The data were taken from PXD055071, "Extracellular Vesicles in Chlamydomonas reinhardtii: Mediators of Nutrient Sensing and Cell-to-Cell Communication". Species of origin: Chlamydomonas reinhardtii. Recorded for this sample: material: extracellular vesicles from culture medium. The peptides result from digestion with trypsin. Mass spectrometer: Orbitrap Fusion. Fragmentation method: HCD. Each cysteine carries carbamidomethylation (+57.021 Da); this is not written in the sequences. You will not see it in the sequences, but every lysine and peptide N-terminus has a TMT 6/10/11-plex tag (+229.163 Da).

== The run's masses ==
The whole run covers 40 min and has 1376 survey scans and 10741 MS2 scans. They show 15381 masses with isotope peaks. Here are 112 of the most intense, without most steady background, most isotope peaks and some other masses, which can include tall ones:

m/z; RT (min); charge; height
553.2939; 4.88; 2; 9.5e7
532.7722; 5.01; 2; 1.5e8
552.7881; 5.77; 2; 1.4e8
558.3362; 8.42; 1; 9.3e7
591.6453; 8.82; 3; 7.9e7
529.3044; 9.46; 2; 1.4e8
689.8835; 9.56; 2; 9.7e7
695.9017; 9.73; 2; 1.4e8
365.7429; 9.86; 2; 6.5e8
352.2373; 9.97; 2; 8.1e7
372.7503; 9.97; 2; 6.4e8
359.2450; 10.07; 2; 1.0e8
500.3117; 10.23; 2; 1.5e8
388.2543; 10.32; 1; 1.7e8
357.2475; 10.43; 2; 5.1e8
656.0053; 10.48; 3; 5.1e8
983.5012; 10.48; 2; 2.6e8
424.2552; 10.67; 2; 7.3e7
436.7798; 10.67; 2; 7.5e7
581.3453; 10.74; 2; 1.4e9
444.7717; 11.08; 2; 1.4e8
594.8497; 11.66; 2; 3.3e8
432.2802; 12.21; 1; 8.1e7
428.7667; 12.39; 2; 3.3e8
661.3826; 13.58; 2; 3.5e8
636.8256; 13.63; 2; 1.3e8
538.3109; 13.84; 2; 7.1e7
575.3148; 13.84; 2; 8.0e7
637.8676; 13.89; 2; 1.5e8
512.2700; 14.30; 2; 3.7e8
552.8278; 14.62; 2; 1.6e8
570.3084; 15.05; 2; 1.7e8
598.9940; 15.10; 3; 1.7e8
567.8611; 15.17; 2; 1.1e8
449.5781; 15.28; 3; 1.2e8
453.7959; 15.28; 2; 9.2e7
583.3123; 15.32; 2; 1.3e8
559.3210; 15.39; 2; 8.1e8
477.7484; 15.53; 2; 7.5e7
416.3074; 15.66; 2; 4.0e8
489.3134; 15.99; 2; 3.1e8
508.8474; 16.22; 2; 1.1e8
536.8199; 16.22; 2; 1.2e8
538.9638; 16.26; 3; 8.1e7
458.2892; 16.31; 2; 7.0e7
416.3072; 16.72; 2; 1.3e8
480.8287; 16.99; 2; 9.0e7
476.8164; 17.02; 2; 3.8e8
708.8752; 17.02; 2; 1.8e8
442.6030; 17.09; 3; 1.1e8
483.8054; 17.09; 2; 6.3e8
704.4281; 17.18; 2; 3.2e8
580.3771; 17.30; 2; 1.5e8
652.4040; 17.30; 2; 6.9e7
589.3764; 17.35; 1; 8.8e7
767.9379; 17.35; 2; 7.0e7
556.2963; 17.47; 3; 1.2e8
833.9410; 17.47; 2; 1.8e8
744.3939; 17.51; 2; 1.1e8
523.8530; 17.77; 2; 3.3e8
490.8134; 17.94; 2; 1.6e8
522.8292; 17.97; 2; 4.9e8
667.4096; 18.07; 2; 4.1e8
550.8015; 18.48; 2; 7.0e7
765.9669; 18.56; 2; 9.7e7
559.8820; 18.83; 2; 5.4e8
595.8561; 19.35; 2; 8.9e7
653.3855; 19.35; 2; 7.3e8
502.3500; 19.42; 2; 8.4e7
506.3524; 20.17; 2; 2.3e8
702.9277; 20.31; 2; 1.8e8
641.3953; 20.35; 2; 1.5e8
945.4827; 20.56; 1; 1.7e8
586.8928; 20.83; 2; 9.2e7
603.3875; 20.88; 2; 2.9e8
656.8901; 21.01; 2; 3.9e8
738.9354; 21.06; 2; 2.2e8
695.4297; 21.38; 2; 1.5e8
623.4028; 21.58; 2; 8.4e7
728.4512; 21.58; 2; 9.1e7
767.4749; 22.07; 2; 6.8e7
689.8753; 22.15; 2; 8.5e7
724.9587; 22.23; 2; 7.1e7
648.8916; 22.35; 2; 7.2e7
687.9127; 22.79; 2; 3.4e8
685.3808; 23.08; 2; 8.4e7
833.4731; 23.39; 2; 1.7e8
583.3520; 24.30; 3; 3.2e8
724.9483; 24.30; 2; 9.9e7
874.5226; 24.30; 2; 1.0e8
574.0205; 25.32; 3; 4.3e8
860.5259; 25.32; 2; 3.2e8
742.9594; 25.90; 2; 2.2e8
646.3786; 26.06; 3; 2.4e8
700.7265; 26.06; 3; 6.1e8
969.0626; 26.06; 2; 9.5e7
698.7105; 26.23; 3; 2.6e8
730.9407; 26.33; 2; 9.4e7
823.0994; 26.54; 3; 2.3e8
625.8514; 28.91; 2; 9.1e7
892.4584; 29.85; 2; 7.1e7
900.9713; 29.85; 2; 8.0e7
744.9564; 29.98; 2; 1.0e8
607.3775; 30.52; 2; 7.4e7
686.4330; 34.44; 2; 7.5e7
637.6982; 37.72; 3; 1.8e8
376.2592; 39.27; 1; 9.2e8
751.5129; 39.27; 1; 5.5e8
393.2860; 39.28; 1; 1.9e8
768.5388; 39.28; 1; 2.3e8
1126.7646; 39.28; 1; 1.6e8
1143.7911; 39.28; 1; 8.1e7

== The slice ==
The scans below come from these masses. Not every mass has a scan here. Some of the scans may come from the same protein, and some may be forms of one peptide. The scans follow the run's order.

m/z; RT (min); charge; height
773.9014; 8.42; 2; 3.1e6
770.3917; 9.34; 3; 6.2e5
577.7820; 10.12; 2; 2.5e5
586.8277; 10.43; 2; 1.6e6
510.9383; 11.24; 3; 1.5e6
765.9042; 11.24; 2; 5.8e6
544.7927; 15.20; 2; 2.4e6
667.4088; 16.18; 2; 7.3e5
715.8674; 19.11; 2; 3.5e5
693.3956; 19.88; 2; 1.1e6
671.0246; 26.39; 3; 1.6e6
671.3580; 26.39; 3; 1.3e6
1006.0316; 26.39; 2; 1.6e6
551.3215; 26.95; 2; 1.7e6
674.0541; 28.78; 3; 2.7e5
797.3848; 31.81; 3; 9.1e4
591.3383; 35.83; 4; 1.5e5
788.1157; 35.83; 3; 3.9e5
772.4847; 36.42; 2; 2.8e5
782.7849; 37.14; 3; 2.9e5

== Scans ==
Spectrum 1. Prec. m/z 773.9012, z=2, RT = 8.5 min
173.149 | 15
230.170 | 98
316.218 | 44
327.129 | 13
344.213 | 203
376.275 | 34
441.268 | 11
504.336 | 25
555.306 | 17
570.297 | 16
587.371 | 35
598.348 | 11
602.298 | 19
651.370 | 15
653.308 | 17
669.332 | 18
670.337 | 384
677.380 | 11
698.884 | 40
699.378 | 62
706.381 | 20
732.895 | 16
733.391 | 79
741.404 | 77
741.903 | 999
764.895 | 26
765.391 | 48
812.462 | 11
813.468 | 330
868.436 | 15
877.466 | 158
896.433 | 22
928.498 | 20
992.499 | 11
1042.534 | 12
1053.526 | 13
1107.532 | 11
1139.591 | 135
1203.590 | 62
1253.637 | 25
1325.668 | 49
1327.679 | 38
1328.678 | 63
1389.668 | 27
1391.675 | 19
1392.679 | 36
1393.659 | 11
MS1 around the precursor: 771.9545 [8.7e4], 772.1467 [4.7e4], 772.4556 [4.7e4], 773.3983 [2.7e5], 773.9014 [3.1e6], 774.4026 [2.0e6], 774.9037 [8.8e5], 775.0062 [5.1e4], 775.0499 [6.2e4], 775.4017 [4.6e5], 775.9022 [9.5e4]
Assigned peaks: 376.28 y1, 504.34 y2, 651.37 y3, 877.47 y5, 992.50 y6, 1203.59 y8, 602.30 y8^2, 344.21 b1, 441.27 b2, 555.31 b3, 670.34 b4, 896.43 b6, 587.37 y3-CH4SO, 813.47 y5-CH4SO, 928.50 y6-CH4SO, 1042.53 y7-CH4SO, 1139.59 y8-CH4SO, 570.30 y8-CH4SO^2, 653.31 b4-NH3, 1107.53 b8-CH4SO, 316.22 a1, 868.44 a6, 741.90 p-CH4SO^2, 764.90 p-H2O^2, 765.39 p-NH3^2, 327.13 PND internal, 230.17 tag ion
Putative peptide: NPNDPEM[Oxidation]QK [secure]
Protein: Peptidase M11 gametolysin domain-containing protein (CHLRE_09g393700v5, A8IZV1)

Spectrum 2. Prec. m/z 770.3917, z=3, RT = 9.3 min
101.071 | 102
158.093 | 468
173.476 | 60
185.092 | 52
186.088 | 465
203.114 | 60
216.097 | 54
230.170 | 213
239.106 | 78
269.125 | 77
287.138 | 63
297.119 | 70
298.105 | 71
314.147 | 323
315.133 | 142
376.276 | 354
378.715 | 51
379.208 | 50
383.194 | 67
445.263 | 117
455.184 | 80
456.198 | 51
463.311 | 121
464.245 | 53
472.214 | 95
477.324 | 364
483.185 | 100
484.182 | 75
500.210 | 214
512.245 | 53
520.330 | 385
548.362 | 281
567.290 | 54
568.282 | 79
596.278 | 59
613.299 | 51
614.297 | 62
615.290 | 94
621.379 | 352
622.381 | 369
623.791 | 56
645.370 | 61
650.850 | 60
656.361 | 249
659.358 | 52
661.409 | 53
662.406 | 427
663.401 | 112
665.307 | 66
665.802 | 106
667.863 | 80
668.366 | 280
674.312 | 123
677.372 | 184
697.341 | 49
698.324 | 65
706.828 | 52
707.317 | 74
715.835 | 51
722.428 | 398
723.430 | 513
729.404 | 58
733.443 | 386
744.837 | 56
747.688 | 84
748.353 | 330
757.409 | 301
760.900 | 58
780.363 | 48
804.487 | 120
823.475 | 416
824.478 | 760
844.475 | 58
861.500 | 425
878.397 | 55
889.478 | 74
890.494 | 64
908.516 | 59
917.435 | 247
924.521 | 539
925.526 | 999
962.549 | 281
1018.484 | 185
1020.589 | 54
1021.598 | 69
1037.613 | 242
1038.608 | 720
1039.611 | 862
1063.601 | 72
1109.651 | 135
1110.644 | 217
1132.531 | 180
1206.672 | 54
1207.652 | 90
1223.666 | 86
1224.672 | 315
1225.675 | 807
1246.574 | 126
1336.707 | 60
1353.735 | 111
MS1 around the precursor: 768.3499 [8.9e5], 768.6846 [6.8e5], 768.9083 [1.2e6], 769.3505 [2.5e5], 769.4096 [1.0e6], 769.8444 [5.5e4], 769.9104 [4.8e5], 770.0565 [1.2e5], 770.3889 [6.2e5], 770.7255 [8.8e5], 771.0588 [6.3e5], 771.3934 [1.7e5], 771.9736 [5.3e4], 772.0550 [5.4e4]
Assigned peaks: 376.28 y1, 477.32 y2, 548.36 y3, 662.41 y4, 733.44 y5, 804.49 y6, 861.50 y7, 962.55 y8, 1063.60 y9, 445.26 b3, 656.36 b5, 757.41 b6, 917.44 b7, 1018.48 b8, 1132.53 b9, 1246.57 b10, 844.48 y7-NH3, 269.13 GPN internal, 287.14 NAT internal, 314.15 GAAN internal, 230.17 tag ion
Putative peptide: TGGPNTCTNNTTGAANATK [secure]
Protein: Protein kinase domain-containing protein (CHLRE_09g393650v5, A0A2K3DDD0)

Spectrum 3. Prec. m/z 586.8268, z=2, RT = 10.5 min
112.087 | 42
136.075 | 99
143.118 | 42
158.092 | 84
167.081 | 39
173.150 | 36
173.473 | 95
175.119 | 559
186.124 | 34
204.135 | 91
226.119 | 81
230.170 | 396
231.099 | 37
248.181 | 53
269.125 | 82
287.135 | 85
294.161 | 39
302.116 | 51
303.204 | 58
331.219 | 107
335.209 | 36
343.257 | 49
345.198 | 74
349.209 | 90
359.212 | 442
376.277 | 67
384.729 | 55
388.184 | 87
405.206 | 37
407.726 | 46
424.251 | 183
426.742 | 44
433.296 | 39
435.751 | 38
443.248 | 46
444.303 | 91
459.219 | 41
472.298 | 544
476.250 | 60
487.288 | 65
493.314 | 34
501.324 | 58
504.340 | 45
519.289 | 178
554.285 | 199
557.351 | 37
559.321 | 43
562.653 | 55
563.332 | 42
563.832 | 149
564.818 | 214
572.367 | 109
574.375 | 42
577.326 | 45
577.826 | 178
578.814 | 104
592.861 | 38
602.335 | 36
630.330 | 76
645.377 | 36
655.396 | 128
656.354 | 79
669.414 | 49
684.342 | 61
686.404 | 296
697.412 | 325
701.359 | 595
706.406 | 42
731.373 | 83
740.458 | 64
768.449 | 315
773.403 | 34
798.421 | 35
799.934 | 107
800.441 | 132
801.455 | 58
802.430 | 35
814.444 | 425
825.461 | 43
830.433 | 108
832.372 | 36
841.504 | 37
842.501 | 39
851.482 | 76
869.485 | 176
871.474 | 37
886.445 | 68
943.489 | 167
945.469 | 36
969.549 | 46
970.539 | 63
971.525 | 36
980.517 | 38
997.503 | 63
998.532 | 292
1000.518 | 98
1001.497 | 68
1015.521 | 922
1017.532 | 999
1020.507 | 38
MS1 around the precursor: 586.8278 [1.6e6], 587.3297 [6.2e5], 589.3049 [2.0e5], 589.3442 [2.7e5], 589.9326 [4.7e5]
Assigned peaks: 175.12 y1, 405.21 y3, 476.25 y4, 701.36 y6, 814.44 y7, 407.73 y7^2, 359.21 b1, 472.30 b2, 697.41 b4, 768.45 b5, 869.49 b6, 998.53 b7, 158.09 y1-NH3, 287.14 y2-NH3, 388.18 y3-NH3, 459.22 y4-NH3, 684.34 y6-NH3, 851.48 b6-H2O, 980.52 b7-H2O, 331.22 a1, 444.30 a2, 669.41 a4, 841.50 a6, 970.54 a7, 577.83 p-H2O^2, 112.09 imm R-NH3, 230.17 tag ion, 842.50 a6+i
Putative peptide: ELPQATER [secure]
Protein: Dynein alpha chain, flagellar outer arm (ODA11, Q39610)

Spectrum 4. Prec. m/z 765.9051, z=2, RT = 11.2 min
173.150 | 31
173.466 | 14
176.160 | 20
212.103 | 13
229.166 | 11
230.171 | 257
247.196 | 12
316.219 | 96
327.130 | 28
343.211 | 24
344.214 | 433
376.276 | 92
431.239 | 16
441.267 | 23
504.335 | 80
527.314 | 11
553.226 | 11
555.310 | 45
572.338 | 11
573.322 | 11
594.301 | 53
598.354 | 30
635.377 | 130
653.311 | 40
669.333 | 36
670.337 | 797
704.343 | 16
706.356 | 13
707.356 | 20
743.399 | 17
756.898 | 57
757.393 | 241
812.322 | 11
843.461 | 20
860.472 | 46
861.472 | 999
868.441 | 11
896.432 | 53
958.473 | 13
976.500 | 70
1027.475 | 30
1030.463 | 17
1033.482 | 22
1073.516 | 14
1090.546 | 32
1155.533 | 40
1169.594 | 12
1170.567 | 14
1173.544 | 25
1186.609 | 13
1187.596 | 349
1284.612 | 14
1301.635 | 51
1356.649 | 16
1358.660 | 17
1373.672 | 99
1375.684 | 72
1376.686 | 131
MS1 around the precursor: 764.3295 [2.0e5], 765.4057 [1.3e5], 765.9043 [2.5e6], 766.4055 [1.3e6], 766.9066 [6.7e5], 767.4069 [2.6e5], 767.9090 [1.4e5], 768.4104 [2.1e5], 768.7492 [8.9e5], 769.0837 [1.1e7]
Relative to scan 1, the neutral mass is about 15.99 Da lighter. The peaks in common include that scan's b1, b2, b3, b4, b6, y1 and y2. Moved by the same mass, divided by the ion's charge: scan 1's y3 to 635.38, y5 to 861.47, y6 to 976.50, y8 to 1187.60, y8^2 to 594.30.
Assigned peaks: 376.28 y1, 504.34 y2, 635.38 y3, 861.47 y5, 431.24 y5^2, 976.50 y6, 1090.55 y7, 1187.60 y8, 594.30 y8^2, 344.21 b1, 441.27 b2, 555.31 b3, 670.34 b4, 896.43 b6, 1027.48 b7, 1155.53 b8, 843.46 y5-H2O, 1073.52 y7-NH3, 1169.59 y8-H2O, 1170.57 y8-NH3, 653.31 b4-NH3, 316.22 a1, 527.31 a3, 868.44 a6, 756.90 p-H2O^2, 757.39 p-NH3^2, 212.10 PN internal, 327.13 PND internal, 553.23 PNDPE internal, 230.17 tag ion
Putative peptide: NPNDPEMQK [secure]
Protein: Peptidase M11 gametolysin domain-containing protein (CHLRE_09g393700v5, A8IZV1)

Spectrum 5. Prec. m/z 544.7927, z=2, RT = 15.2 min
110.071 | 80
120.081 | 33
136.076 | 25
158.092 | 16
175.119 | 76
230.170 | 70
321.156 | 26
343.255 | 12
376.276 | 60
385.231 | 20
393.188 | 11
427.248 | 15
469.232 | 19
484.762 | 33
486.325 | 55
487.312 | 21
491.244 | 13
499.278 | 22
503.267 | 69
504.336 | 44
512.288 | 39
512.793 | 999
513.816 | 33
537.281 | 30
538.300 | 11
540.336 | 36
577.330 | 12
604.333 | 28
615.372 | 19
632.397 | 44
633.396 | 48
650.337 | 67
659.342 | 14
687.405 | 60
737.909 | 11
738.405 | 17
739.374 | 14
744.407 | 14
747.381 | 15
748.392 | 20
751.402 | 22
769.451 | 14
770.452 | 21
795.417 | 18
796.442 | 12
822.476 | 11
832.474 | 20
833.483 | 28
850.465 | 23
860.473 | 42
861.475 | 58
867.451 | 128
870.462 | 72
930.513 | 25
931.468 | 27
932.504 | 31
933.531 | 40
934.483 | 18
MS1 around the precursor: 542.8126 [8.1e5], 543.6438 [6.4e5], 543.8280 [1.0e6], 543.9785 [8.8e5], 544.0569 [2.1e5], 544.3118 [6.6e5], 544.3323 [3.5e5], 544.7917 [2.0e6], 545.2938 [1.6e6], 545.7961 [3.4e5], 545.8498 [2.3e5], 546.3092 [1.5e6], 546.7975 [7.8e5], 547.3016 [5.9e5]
Assigned peaks: 175.12 y1, 491.24 b3, 604.33 b4, 751.40 b5, 158.09 y1-NH3, 321.16 y2-NH3, 393.19 y6-NH3^2, 427.25 b3-CH4SO, 540.34 b4-CH4SO, 687.41 b5-CH4SO, 850.47 b6-CH4SO, 512.79 p-CH4SO^2, 120.08 imm F, 136.08 imm Y, 230.17 tag ion
Putative peptide: GGM[Oxidation]IFYR [probable]
Protein: Serine hydroxymethyltransferase (CHLRE_09g411900v5, A8J4R9)

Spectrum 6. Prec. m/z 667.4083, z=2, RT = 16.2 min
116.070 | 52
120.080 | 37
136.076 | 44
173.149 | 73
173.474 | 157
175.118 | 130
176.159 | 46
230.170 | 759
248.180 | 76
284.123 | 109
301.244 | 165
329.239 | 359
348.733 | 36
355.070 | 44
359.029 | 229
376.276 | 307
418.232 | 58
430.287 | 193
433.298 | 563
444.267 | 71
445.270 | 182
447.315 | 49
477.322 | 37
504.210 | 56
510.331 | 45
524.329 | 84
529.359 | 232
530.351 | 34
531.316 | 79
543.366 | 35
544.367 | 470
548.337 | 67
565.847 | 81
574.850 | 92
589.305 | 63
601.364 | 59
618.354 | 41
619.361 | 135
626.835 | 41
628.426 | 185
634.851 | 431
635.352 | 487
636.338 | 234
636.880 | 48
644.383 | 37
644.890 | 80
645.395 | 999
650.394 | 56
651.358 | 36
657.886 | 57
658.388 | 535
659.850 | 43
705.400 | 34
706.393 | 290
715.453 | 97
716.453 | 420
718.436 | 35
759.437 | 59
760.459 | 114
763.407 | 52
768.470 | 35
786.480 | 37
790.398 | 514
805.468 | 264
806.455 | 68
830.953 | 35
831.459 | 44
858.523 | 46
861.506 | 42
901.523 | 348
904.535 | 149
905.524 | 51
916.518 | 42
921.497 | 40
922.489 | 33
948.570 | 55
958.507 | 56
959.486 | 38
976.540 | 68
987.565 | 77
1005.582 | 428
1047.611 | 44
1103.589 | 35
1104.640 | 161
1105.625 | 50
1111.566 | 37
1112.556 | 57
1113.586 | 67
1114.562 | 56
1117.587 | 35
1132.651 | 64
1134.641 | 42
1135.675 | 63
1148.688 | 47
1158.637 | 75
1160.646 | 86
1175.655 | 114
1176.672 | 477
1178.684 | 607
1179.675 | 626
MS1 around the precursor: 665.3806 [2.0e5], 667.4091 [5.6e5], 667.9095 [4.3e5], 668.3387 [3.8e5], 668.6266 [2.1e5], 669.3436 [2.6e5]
Assigned peaks: 376.28 y1, 433.30 y2, 619.36 y4, 706.39 y5, 805.47 y6, 904.54 y7, 1005.58 y8, 329.24 b1, 430.29 b2, 529.36 b3, 628.43 b4, 715.45 b5, 901.52 b7, 987.57 y8-H2O, 301.24 a1, 230.17 tag ion
Putative peptide: VTVVSADGK [secure]
Protein: Dynein alpha chain, flagellar outer arm (ODA11, Q39610)

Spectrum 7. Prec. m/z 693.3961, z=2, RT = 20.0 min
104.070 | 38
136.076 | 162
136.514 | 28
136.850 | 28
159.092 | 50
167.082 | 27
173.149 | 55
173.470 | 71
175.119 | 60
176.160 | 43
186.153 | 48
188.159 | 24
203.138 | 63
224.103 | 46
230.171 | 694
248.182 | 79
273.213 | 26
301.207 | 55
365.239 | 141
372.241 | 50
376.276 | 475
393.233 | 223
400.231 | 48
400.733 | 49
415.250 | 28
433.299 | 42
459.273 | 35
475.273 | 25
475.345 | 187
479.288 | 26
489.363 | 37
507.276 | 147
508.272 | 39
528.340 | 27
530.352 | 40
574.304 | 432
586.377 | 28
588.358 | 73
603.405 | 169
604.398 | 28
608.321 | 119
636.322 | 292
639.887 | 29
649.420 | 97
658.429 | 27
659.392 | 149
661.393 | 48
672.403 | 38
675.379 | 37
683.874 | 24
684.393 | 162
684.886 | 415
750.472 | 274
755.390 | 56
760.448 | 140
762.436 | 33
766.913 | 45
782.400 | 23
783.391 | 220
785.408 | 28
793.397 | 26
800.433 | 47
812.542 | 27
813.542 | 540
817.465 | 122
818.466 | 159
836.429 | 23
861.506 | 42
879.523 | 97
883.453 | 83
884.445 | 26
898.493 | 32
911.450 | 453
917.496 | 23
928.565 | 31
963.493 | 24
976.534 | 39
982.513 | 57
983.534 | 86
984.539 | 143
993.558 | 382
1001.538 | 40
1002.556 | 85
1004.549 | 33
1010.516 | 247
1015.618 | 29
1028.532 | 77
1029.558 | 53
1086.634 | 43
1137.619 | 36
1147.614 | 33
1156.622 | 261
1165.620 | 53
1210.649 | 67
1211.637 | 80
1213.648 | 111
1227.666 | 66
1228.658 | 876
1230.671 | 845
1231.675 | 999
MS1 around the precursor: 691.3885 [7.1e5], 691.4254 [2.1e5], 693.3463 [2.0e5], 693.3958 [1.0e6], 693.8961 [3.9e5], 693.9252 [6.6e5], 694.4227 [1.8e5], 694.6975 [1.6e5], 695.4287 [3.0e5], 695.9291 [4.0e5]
Assigned peaks: 376.28 y1, 475.35 y2, 603.41 y3, 750.47 y4, 879.52 y5, 993.56 y6, 393.23 b1, 507.28 b2, 636.32 b3, 783.39 b4, 911.45 b5, 1010.52 b6, 586.38 y3-NH3, 861.51 y5-H2O, 976.53 y6-NH3, 365.24 a1, 479.29 a2, 608.32 a3, 755.39 a4, 883.45 a5, 684.39 p-H2O^2, 684.89 p-NH3^2, 136.08 imm Y, 230.17 tag ion
Putative peptide: YNEFQVK [secure]
Protein: Dynein alpha chain, flagellar outer arm (ODA11, Q39610)
Probable co-eluting peptide: AASDPGGLLK (2+), giving 489.36 y2, 574.30 b4, 813.54 y6, 928.57 y7, 1086.63 y9

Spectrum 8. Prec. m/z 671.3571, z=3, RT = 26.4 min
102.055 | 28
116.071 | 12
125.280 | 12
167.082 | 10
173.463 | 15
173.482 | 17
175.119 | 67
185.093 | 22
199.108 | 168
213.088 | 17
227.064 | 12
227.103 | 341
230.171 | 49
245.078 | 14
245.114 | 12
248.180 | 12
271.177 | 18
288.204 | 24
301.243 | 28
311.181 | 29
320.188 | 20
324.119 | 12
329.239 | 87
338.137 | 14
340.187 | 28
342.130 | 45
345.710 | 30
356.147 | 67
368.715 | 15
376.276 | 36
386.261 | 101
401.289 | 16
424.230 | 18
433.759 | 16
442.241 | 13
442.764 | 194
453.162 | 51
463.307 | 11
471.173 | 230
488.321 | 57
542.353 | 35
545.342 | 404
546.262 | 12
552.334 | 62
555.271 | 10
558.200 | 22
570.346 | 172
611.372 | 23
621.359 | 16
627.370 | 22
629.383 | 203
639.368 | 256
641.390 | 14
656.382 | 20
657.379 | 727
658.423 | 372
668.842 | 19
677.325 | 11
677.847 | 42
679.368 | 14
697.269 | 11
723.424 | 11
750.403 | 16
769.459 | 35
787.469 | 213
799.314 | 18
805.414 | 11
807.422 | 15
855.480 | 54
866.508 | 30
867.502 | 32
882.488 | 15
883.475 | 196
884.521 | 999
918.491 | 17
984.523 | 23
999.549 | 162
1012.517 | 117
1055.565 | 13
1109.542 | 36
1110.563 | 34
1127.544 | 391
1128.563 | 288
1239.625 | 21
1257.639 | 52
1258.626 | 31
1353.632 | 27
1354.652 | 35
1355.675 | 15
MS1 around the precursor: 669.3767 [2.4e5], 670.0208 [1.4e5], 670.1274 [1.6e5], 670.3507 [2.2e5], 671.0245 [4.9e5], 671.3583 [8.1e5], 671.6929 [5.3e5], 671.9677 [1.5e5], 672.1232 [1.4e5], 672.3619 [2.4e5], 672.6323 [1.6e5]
Assigned peaks: 175.12 y1, 288.20 y2, 401.29 y3, 488.32 y4, 545.34 y5, 658.42 y6, 787.47 y7, 884.52 y8, 442.76 y8^2, 999.55 y9, 1257.64 y11, 677.85 y12^2, 329.24 b1, 386.26 b2, 570.35 b4, 657.38 b5, 883.48 b7, 1012.52 b8, 1127.54 b9, 1353.63 b11, 271.18 y2-NH3, 769.46 y7-H2O, 866.51 y8-H2O, 867.50 y8-NH3, 433.76 y8-H2O^2, 1239.63 y11-H2O, 668.84 y12-H2O^2, 552.33 b4-H2O, 639.37 b5-H2O, 1109.54 b9-H2O, 301.24 a1, 542.35 a4, 629.38 a5, 855.48 a7, 984.52 a8, 167.08 PS-H2O internal, 185.09 PS internal, 199.11 PE-CO internal, 213.09 DP internal, 227.10 PE internal, 245.08 ED internal, 324.12 EDP-H2O internal, 338.14 PEE-H2O internal, 340.19 PEI internal, 342.13 EDP internal, 356.15 PEE internal, 471.17 PEED internal, 697.27 PEEDPE internal, 102.06 imm E, 230.17 tag ion
Putative peptide: VGPSSPEEDPEIGSILR selected as M+1 [secure]
Protein: Protein kinase domain-containing protein (CHLRE_09g393650v5, A0A2K3DDD0)

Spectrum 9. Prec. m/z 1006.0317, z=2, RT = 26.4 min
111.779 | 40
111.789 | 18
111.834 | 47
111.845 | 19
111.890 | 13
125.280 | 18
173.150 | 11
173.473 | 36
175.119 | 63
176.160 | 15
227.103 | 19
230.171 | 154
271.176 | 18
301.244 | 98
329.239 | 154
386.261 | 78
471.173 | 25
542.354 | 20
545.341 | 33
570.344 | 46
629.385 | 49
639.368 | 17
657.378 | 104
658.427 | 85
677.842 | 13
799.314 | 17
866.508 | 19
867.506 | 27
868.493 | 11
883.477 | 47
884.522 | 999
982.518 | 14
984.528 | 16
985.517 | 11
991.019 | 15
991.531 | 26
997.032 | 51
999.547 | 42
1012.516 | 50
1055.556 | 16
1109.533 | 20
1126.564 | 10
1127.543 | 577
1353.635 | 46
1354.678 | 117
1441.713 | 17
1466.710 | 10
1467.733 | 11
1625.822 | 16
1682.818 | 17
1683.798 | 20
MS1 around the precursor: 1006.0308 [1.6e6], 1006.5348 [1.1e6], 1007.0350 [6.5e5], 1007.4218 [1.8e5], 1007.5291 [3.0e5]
Assigned peaks: 175.12 y1, 545.34 y5, 658.43 y6, 884.52 y8, 999.55 y9, 1354.68 y12, 677.84 y12^2, 1441.71 y13, 1625.82 y15, 1682.82 y16, 329.24 b1, 386.26 b2, 570.34 b4, 657.38 b5, 883.48 b7, 1012.52 b8, 1127.54 b9, 1353.64 b11, 1466.71 b12, 271.18 y2-NH3, 866.51 y8-H2O, 982.52 y9-NH3, 639.37 b5-H2O, 1109.53 b9-H2O, 301.24 a1, 629.39 a5, 997.03 p-H2O^2, 227.10 PE internal, 471.17 PEED internal, 230.17 tag ion
Putative peptide: VGPSSPEEDPEIGSILR [secure]
Protein: Protein kinase domain-containing protein (CHLRE_09g393650v5, A0A2K3DDD0)

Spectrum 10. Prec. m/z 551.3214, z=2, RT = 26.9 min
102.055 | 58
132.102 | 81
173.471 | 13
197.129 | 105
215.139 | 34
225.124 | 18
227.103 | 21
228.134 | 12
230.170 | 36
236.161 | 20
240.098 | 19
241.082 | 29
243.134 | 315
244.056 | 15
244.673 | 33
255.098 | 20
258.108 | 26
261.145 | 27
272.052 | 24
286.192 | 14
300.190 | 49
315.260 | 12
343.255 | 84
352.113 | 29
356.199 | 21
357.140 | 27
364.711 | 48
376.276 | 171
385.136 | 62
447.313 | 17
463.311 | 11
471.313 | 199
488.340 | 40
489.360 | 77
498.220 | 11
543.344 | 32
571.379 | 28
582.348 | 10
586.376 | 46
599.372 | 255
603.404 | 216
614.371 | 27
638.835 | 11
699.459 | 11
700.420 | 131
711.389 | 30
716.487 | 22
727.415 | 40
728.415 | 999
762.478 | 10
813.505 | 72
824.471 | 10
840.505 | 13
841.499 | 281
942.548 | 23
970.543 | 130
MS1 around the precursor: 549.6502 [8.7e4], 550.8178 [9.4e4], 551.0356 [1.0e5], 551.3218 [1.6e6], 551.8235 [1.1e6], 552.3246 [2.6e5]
Assigned peaks: 132.10 y1, 261.15 y2, 343.26 b1, 471.31 b2, 599.37 b3, 728.42 b4, 841.50 b5, 970.54 b6, 243.13 y2-H2O, 582.35 b3-NH3, 711.39 b4-NH3, 824.47 b5-NH3, 315.26 a1, 571.38 a3, 700.42 a4, 813.51 a5, 942.55 a6, 240.10 QE-H2O internal, 258.11 QE internal, 102.06 imm E, 230.17 tag ion
Putative peptide: LQQEIEL [uncertain] / LQQELEL [uncertain]
The sequence fits with Ile and with Leu.
Protein: Peptidase C45 hydrolase domain-containing protein (CHLRE_06g285001v5, A0A2K3DPX3)

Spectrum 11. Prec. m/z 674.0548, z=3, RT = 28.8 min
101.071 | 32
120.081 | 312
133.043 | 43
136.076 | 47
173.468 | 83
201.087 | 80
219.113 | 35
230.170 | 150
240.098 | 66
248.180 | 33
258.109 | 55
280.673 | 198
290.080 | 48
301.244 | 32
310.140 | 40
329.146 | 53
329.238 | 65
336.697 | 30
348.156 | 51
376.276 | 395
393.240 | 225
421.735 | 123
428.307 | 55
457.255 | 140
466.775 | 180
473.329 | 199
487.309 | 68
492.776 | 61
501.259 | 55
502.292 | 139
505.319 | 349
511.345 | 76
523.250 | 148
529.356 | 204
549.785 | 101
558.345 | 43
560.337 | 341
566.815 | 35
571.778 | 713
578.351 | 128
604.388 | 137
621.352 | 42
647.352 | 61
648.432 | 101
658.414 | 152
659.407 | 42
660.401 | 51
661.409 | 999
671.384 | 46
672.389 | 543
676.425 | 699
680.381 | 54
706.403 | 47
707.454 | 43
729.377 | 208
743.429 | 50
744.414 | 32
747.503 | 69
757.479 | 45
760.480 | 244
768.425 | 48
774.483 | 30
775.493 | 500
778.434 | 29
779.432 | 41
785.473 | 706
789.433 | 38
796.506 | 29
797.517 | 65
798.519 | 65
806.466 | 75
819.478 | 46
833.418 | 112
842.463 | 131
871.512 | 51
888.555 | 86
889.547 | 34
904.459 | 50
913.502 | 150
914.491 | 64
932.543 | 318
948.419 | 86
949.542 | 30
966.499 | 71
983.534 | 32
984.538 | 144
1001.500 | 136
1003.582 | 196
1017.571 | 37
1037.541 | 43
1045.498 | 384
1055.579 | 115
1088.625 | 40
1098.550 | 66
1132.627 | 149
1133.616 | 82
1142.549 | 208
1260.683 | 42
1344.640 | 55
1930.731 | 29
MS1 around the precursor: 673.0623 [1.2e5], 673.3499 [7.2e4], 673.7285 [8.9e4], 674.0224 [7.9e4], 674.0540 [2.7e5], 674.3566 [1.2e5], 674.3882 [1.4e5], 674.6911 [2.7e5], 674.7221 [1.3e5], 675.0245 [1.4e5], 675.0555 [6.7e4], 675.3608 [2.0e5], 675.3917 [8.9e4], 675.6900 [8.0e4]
Assigned peaks: 376.28 y1, 505.32 y2, 604.39 y3, 661.41 y4, 760.48 y5, 1017.57 y7, 1088.63 y8, 329.24 b1, 487.31 b3, 558.35 b4, 672.39 b5, 785.47 b6, 932.54 b7, 1003.58 b8, 1132.63 b9, 1260.68 b10, 871.51 y6-NH3, 301.24 a1, 757.48 a6, 329.15 AEQ internal, 348.16 FAE internal, 101.07 imm Q, 120.08 imm F, 230.17 tag ion
Putative peptide: VASANIFAEQVGVEK [secure]
Protein: Dynein alpha chain, flagellar outer arm (ODA11, Q39610)

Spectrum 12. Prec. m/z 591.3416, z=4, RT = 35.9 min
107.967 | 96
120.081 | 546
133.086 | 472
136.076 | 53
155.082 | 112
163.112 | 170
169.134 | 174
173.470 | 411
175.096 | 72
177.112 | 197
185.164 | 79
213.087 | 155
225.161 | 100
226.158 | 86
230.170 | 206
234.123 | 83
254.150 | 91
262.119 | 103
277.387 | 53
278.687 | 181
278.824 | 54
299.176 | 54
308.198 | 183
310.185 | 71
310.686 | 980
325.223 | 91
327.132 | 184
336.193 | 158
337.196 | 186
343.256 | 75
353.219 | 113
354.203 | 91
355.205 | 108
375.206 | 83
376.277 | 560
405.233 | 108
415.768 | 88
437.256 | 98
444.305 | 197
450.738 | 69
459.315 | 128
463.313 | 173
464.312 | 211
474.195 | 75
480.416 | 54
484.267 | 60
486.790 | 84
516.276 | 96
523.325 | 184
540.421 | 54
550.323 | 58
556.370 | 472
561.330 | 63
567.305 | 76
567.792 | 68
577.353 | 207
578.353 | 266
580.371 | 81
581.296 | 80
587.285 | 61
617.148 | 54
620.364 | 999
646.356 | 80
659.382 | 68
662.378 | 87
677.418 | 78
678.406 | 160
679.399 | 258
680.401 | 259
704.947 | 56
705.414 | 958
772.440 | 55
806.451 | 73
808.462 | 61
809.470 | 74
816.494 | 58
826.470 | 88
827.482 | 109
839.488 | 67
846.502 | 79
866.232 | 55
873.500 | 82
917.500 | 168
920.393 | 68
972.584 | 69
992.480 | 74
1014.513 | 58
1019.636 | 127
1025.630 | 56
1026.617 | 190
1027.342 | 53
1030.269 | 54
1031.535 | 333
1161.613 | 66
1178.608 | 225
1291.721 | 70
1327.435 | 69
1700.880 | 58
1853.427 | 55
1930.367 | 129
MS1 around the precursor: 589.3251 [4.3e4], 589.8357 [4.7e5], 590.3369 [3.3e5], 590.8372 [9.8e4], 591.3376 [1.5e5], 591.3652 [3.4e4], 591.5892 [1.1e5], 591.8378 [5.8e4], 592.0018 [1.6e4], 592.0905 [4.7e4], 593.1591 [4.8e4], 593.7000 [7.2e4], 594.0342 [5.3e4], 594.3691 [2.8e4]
Assigned peaks: 376.28 y1, 620.36 y3, 310.69 y3^2, 816.49 y5, 873.50 y6, 437.26 y6^2, 972.58 y7, 486.79 y7^2, 444.31 b2, 705.41 b4, 917.50 b6, 1031.54 b7, 1178.61 b8, 459.32 y2-CH4SO, 556.37 y3-CH4SO, 278.69 y3-CH4SO^2, 1014.51 b7-NH3, 677.42 a4, 254.15 VGP internal, 327.13 NPD internal, 353.22 VVGP internal, 375.21 IFN internal, 587.29 PDNFI internal, 120.08 imm F, 230.17 tag ion
Putative peptide: TIFNPDNFIVVGPVPM[Oxidation]K [probable]
Protein: Peptidase M11 gametolysin domain-containing protein (CHLRE_09g393700v5, A8IZV1)

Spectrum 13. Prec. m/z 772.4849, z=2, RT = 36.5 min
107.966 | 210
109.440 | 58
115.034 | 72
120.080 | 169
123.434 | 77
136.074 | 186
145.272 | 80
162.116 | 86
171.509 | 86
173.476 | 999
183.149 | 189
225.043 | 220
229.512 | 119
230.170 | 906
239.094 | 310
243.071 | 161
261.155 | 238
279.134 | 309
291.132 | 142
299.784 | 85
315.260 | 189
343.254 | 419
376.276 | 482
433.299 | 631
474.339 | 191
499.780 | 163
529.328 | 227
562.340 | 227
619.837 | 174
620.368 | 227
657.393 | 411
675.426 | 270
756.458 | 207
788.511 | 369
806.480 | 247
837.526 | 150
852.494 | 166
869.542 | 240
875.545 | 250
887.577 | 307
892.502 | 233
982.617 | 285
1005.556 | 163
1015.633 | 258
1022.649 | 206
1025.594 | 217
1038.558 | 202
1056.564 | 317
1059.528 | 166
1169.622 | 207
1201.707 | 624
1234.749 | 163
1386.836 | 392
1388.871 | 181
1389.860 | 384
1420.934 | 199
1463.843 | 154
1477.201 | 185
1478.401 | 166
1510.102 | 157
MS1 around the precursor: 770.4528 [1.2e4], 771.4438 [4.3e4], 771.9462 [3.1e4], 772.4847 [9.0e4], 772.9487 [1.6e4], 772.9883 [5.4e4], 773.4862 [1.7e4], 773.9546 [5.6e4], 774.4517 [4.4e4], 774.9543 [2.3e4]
Assigned peaks: 376.28 y1, 433.30 y2, 562.34 y3, 675.43 y4, 788.51 y5, 887.58 y6, 1015.63 y7, 1201.71 y8, 343.25 b1, 529.33 b2, 657.39 b3, 756.46 b4, 869.54 b5, 982.62 b6, 315.26 a1, 230.17 tag ion
Putative peptide: IWQVLIEGK [secure]
Protein: glutamate synthase (ferredoxin) (CHLRE_12g514050v5, A0A2K3D3L7)

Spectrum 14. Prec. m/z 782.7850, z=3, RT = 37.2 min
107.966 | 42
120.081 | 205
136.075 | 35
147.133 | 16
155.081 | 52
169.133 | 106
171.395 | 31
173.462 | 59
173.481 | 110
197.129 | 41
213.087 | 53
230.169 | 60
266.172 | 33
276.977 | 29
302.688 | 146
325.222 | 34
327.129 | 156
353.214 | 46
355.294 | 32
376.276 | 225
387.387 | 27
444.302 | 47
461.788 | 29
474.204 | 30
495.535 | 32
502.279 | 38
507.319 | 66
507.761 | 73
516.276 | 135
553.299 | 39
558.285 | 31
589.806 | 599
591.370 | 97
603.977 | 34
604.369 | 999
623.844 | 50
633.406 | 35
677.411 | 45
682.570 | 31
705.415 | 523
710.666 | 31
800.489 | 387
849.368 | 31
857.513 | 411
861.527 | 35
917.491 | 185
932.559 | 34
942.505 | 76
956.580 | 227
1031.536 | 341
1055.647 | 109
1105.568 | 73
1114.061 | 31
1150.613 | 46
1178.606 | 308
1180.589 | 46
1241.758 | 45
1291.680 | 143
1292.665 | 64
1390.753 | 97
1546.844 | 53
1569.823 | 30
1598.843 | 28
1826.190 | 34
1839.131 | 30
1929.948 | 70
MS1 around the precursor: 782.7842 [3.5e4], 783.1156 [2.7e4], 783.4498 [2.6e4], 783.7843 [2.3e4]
Against scan 12, this peptide measures about 16.00 Da lighter. The peaks in common include scan 12's b2, b4, b6, b7, b8 and y1. Shifted by that mass, divided by the ion's charge: that scan's y3 to 604.37, y3^2 to 302.69, y5 to 800.49, y6 to 857.51, y7 to 956.58.
Assigned peaks: 376.28 y1, 507.32 y2, 604.37 y3, 302.69 y3^2, 800.49 y5, 857.51 y6, 956.58 y7, 1055.65 y8, 444.30 b2, 591.37 b3, 705.42 b4, 917.49 b6, 1031.54 b7, 1178.61 b8, 1291.68 b9, 1390.75 b10, 1546.84 b12, 1150.61 a8, 155.08 GP internal, 169.13 PV-CO internal, 197.13 PV internal, 213.09 PD internal, 327.13 NPD internal, 120.08 imm F, 230.17 tag ion
Putative peptide: TIFNPDNFIVVGPVPMK [secure]
Protein: Peptidase M11 gametolysin domain-containing protein (CHLRE_09g393700v5, A8IZV1)

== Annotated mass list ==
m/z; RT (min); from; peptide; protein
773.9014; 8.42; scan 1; NPNDPEM[Oxidation]QK; Peptidase M11 gametolysin domain-containing protein (A8IZV1)
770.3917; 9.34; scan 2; TGGPNTCTNNTTGAANATK; Protein kinase domain-containing protein (A0A2K3DDD0)
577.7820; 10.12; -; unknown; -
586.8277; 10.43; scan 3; ELPQATER; ODA11
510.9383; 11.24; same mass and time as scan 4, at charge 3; NPNDPEMQK; Peptidase M11 gametolysin domain-containing protein (A8IZV1)
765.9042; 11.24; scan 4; NPNDPEMQK; Peptidase M11 gametolysin domain-containing protein (A8IZV1)
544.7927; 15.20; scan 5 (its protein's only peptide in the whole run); GGM[Oxidation]IFYR; Serine hydroxymethyltransferase (A8J4R9) (rests on one peptide)
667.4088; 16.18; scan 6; VTVVSADGK; ODA11
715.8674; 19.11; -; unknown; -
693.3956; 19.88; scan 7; YNEFQVK; ODA11
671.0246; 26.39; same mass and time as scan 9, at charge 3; VGPSSPEEDPEIGSILR; Protein kinase domain-containing protein (A0A2K3DDD0)
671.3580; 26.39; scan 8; VGPSSPEEDPEIGSILR selected as M+1; Protein kinase domain-containing protein (A0A2K3DDD0)
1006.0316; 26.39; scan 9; VGPSSPEEDPEIGSILR; Protein kinase domain-containing protein (A0A2K3DDD0)
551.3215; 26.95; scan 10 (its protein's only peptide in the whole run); LQQEIEL (I or L uncertain); Peptidase C45 hydrolase domain-containing protein (A0A2K3DPX3) (rests on one peptide)
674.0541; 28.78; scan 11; VASANIFAEQVGVEK; ODA11
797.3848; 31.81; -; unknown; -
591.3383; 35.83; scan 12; TIFNPDNFIVVGPVPM[Oxidation]K; Peptidase M11 gametolysin domain-containing protein (A8IZV1)
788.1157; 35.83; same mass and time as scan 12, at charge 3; TIFNPDNFIVVGPVPM[Oxidation]K; Peptidase M11 gametolysin domain-containing protein (A8IZV1)
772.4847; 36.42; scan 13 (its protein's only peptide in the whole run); IWQVLIEGK; glutamate synthase (ferredoxin) (A0A2K3D3L7) (rests on one peptide)
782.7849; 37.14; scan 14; TIFNPDNFIVVGPVPMK; Peptidase M11 gametolysin domain-containing protein (A8IZV1)

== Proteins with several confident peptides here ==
- Scans 1, 4, 12 and 14: 2 peptides of Peptidase M11 gametolysin domain-containing protein (CHLRE_09g393700v5, A8IZV1). These scans cover residues 249-265 and 339-347 of its 647 residues.
- Scans 2, 8 and 9: 2 peptides of Protein kinase domain-containing protein (CHLRE_09g393650v5, A0A2K3DDD0). These scans cover residues 99-115 and 610-628 of its 894 residues.
- Scans 3, 6, 7 and 11: 4 peptides of Dynein alpha chain, flagellar outer arm (ODA11, Q39610). These scans cover residues 473-481, 1384-1391, 1599-1605 and 2993-3007 of its 4499 residues.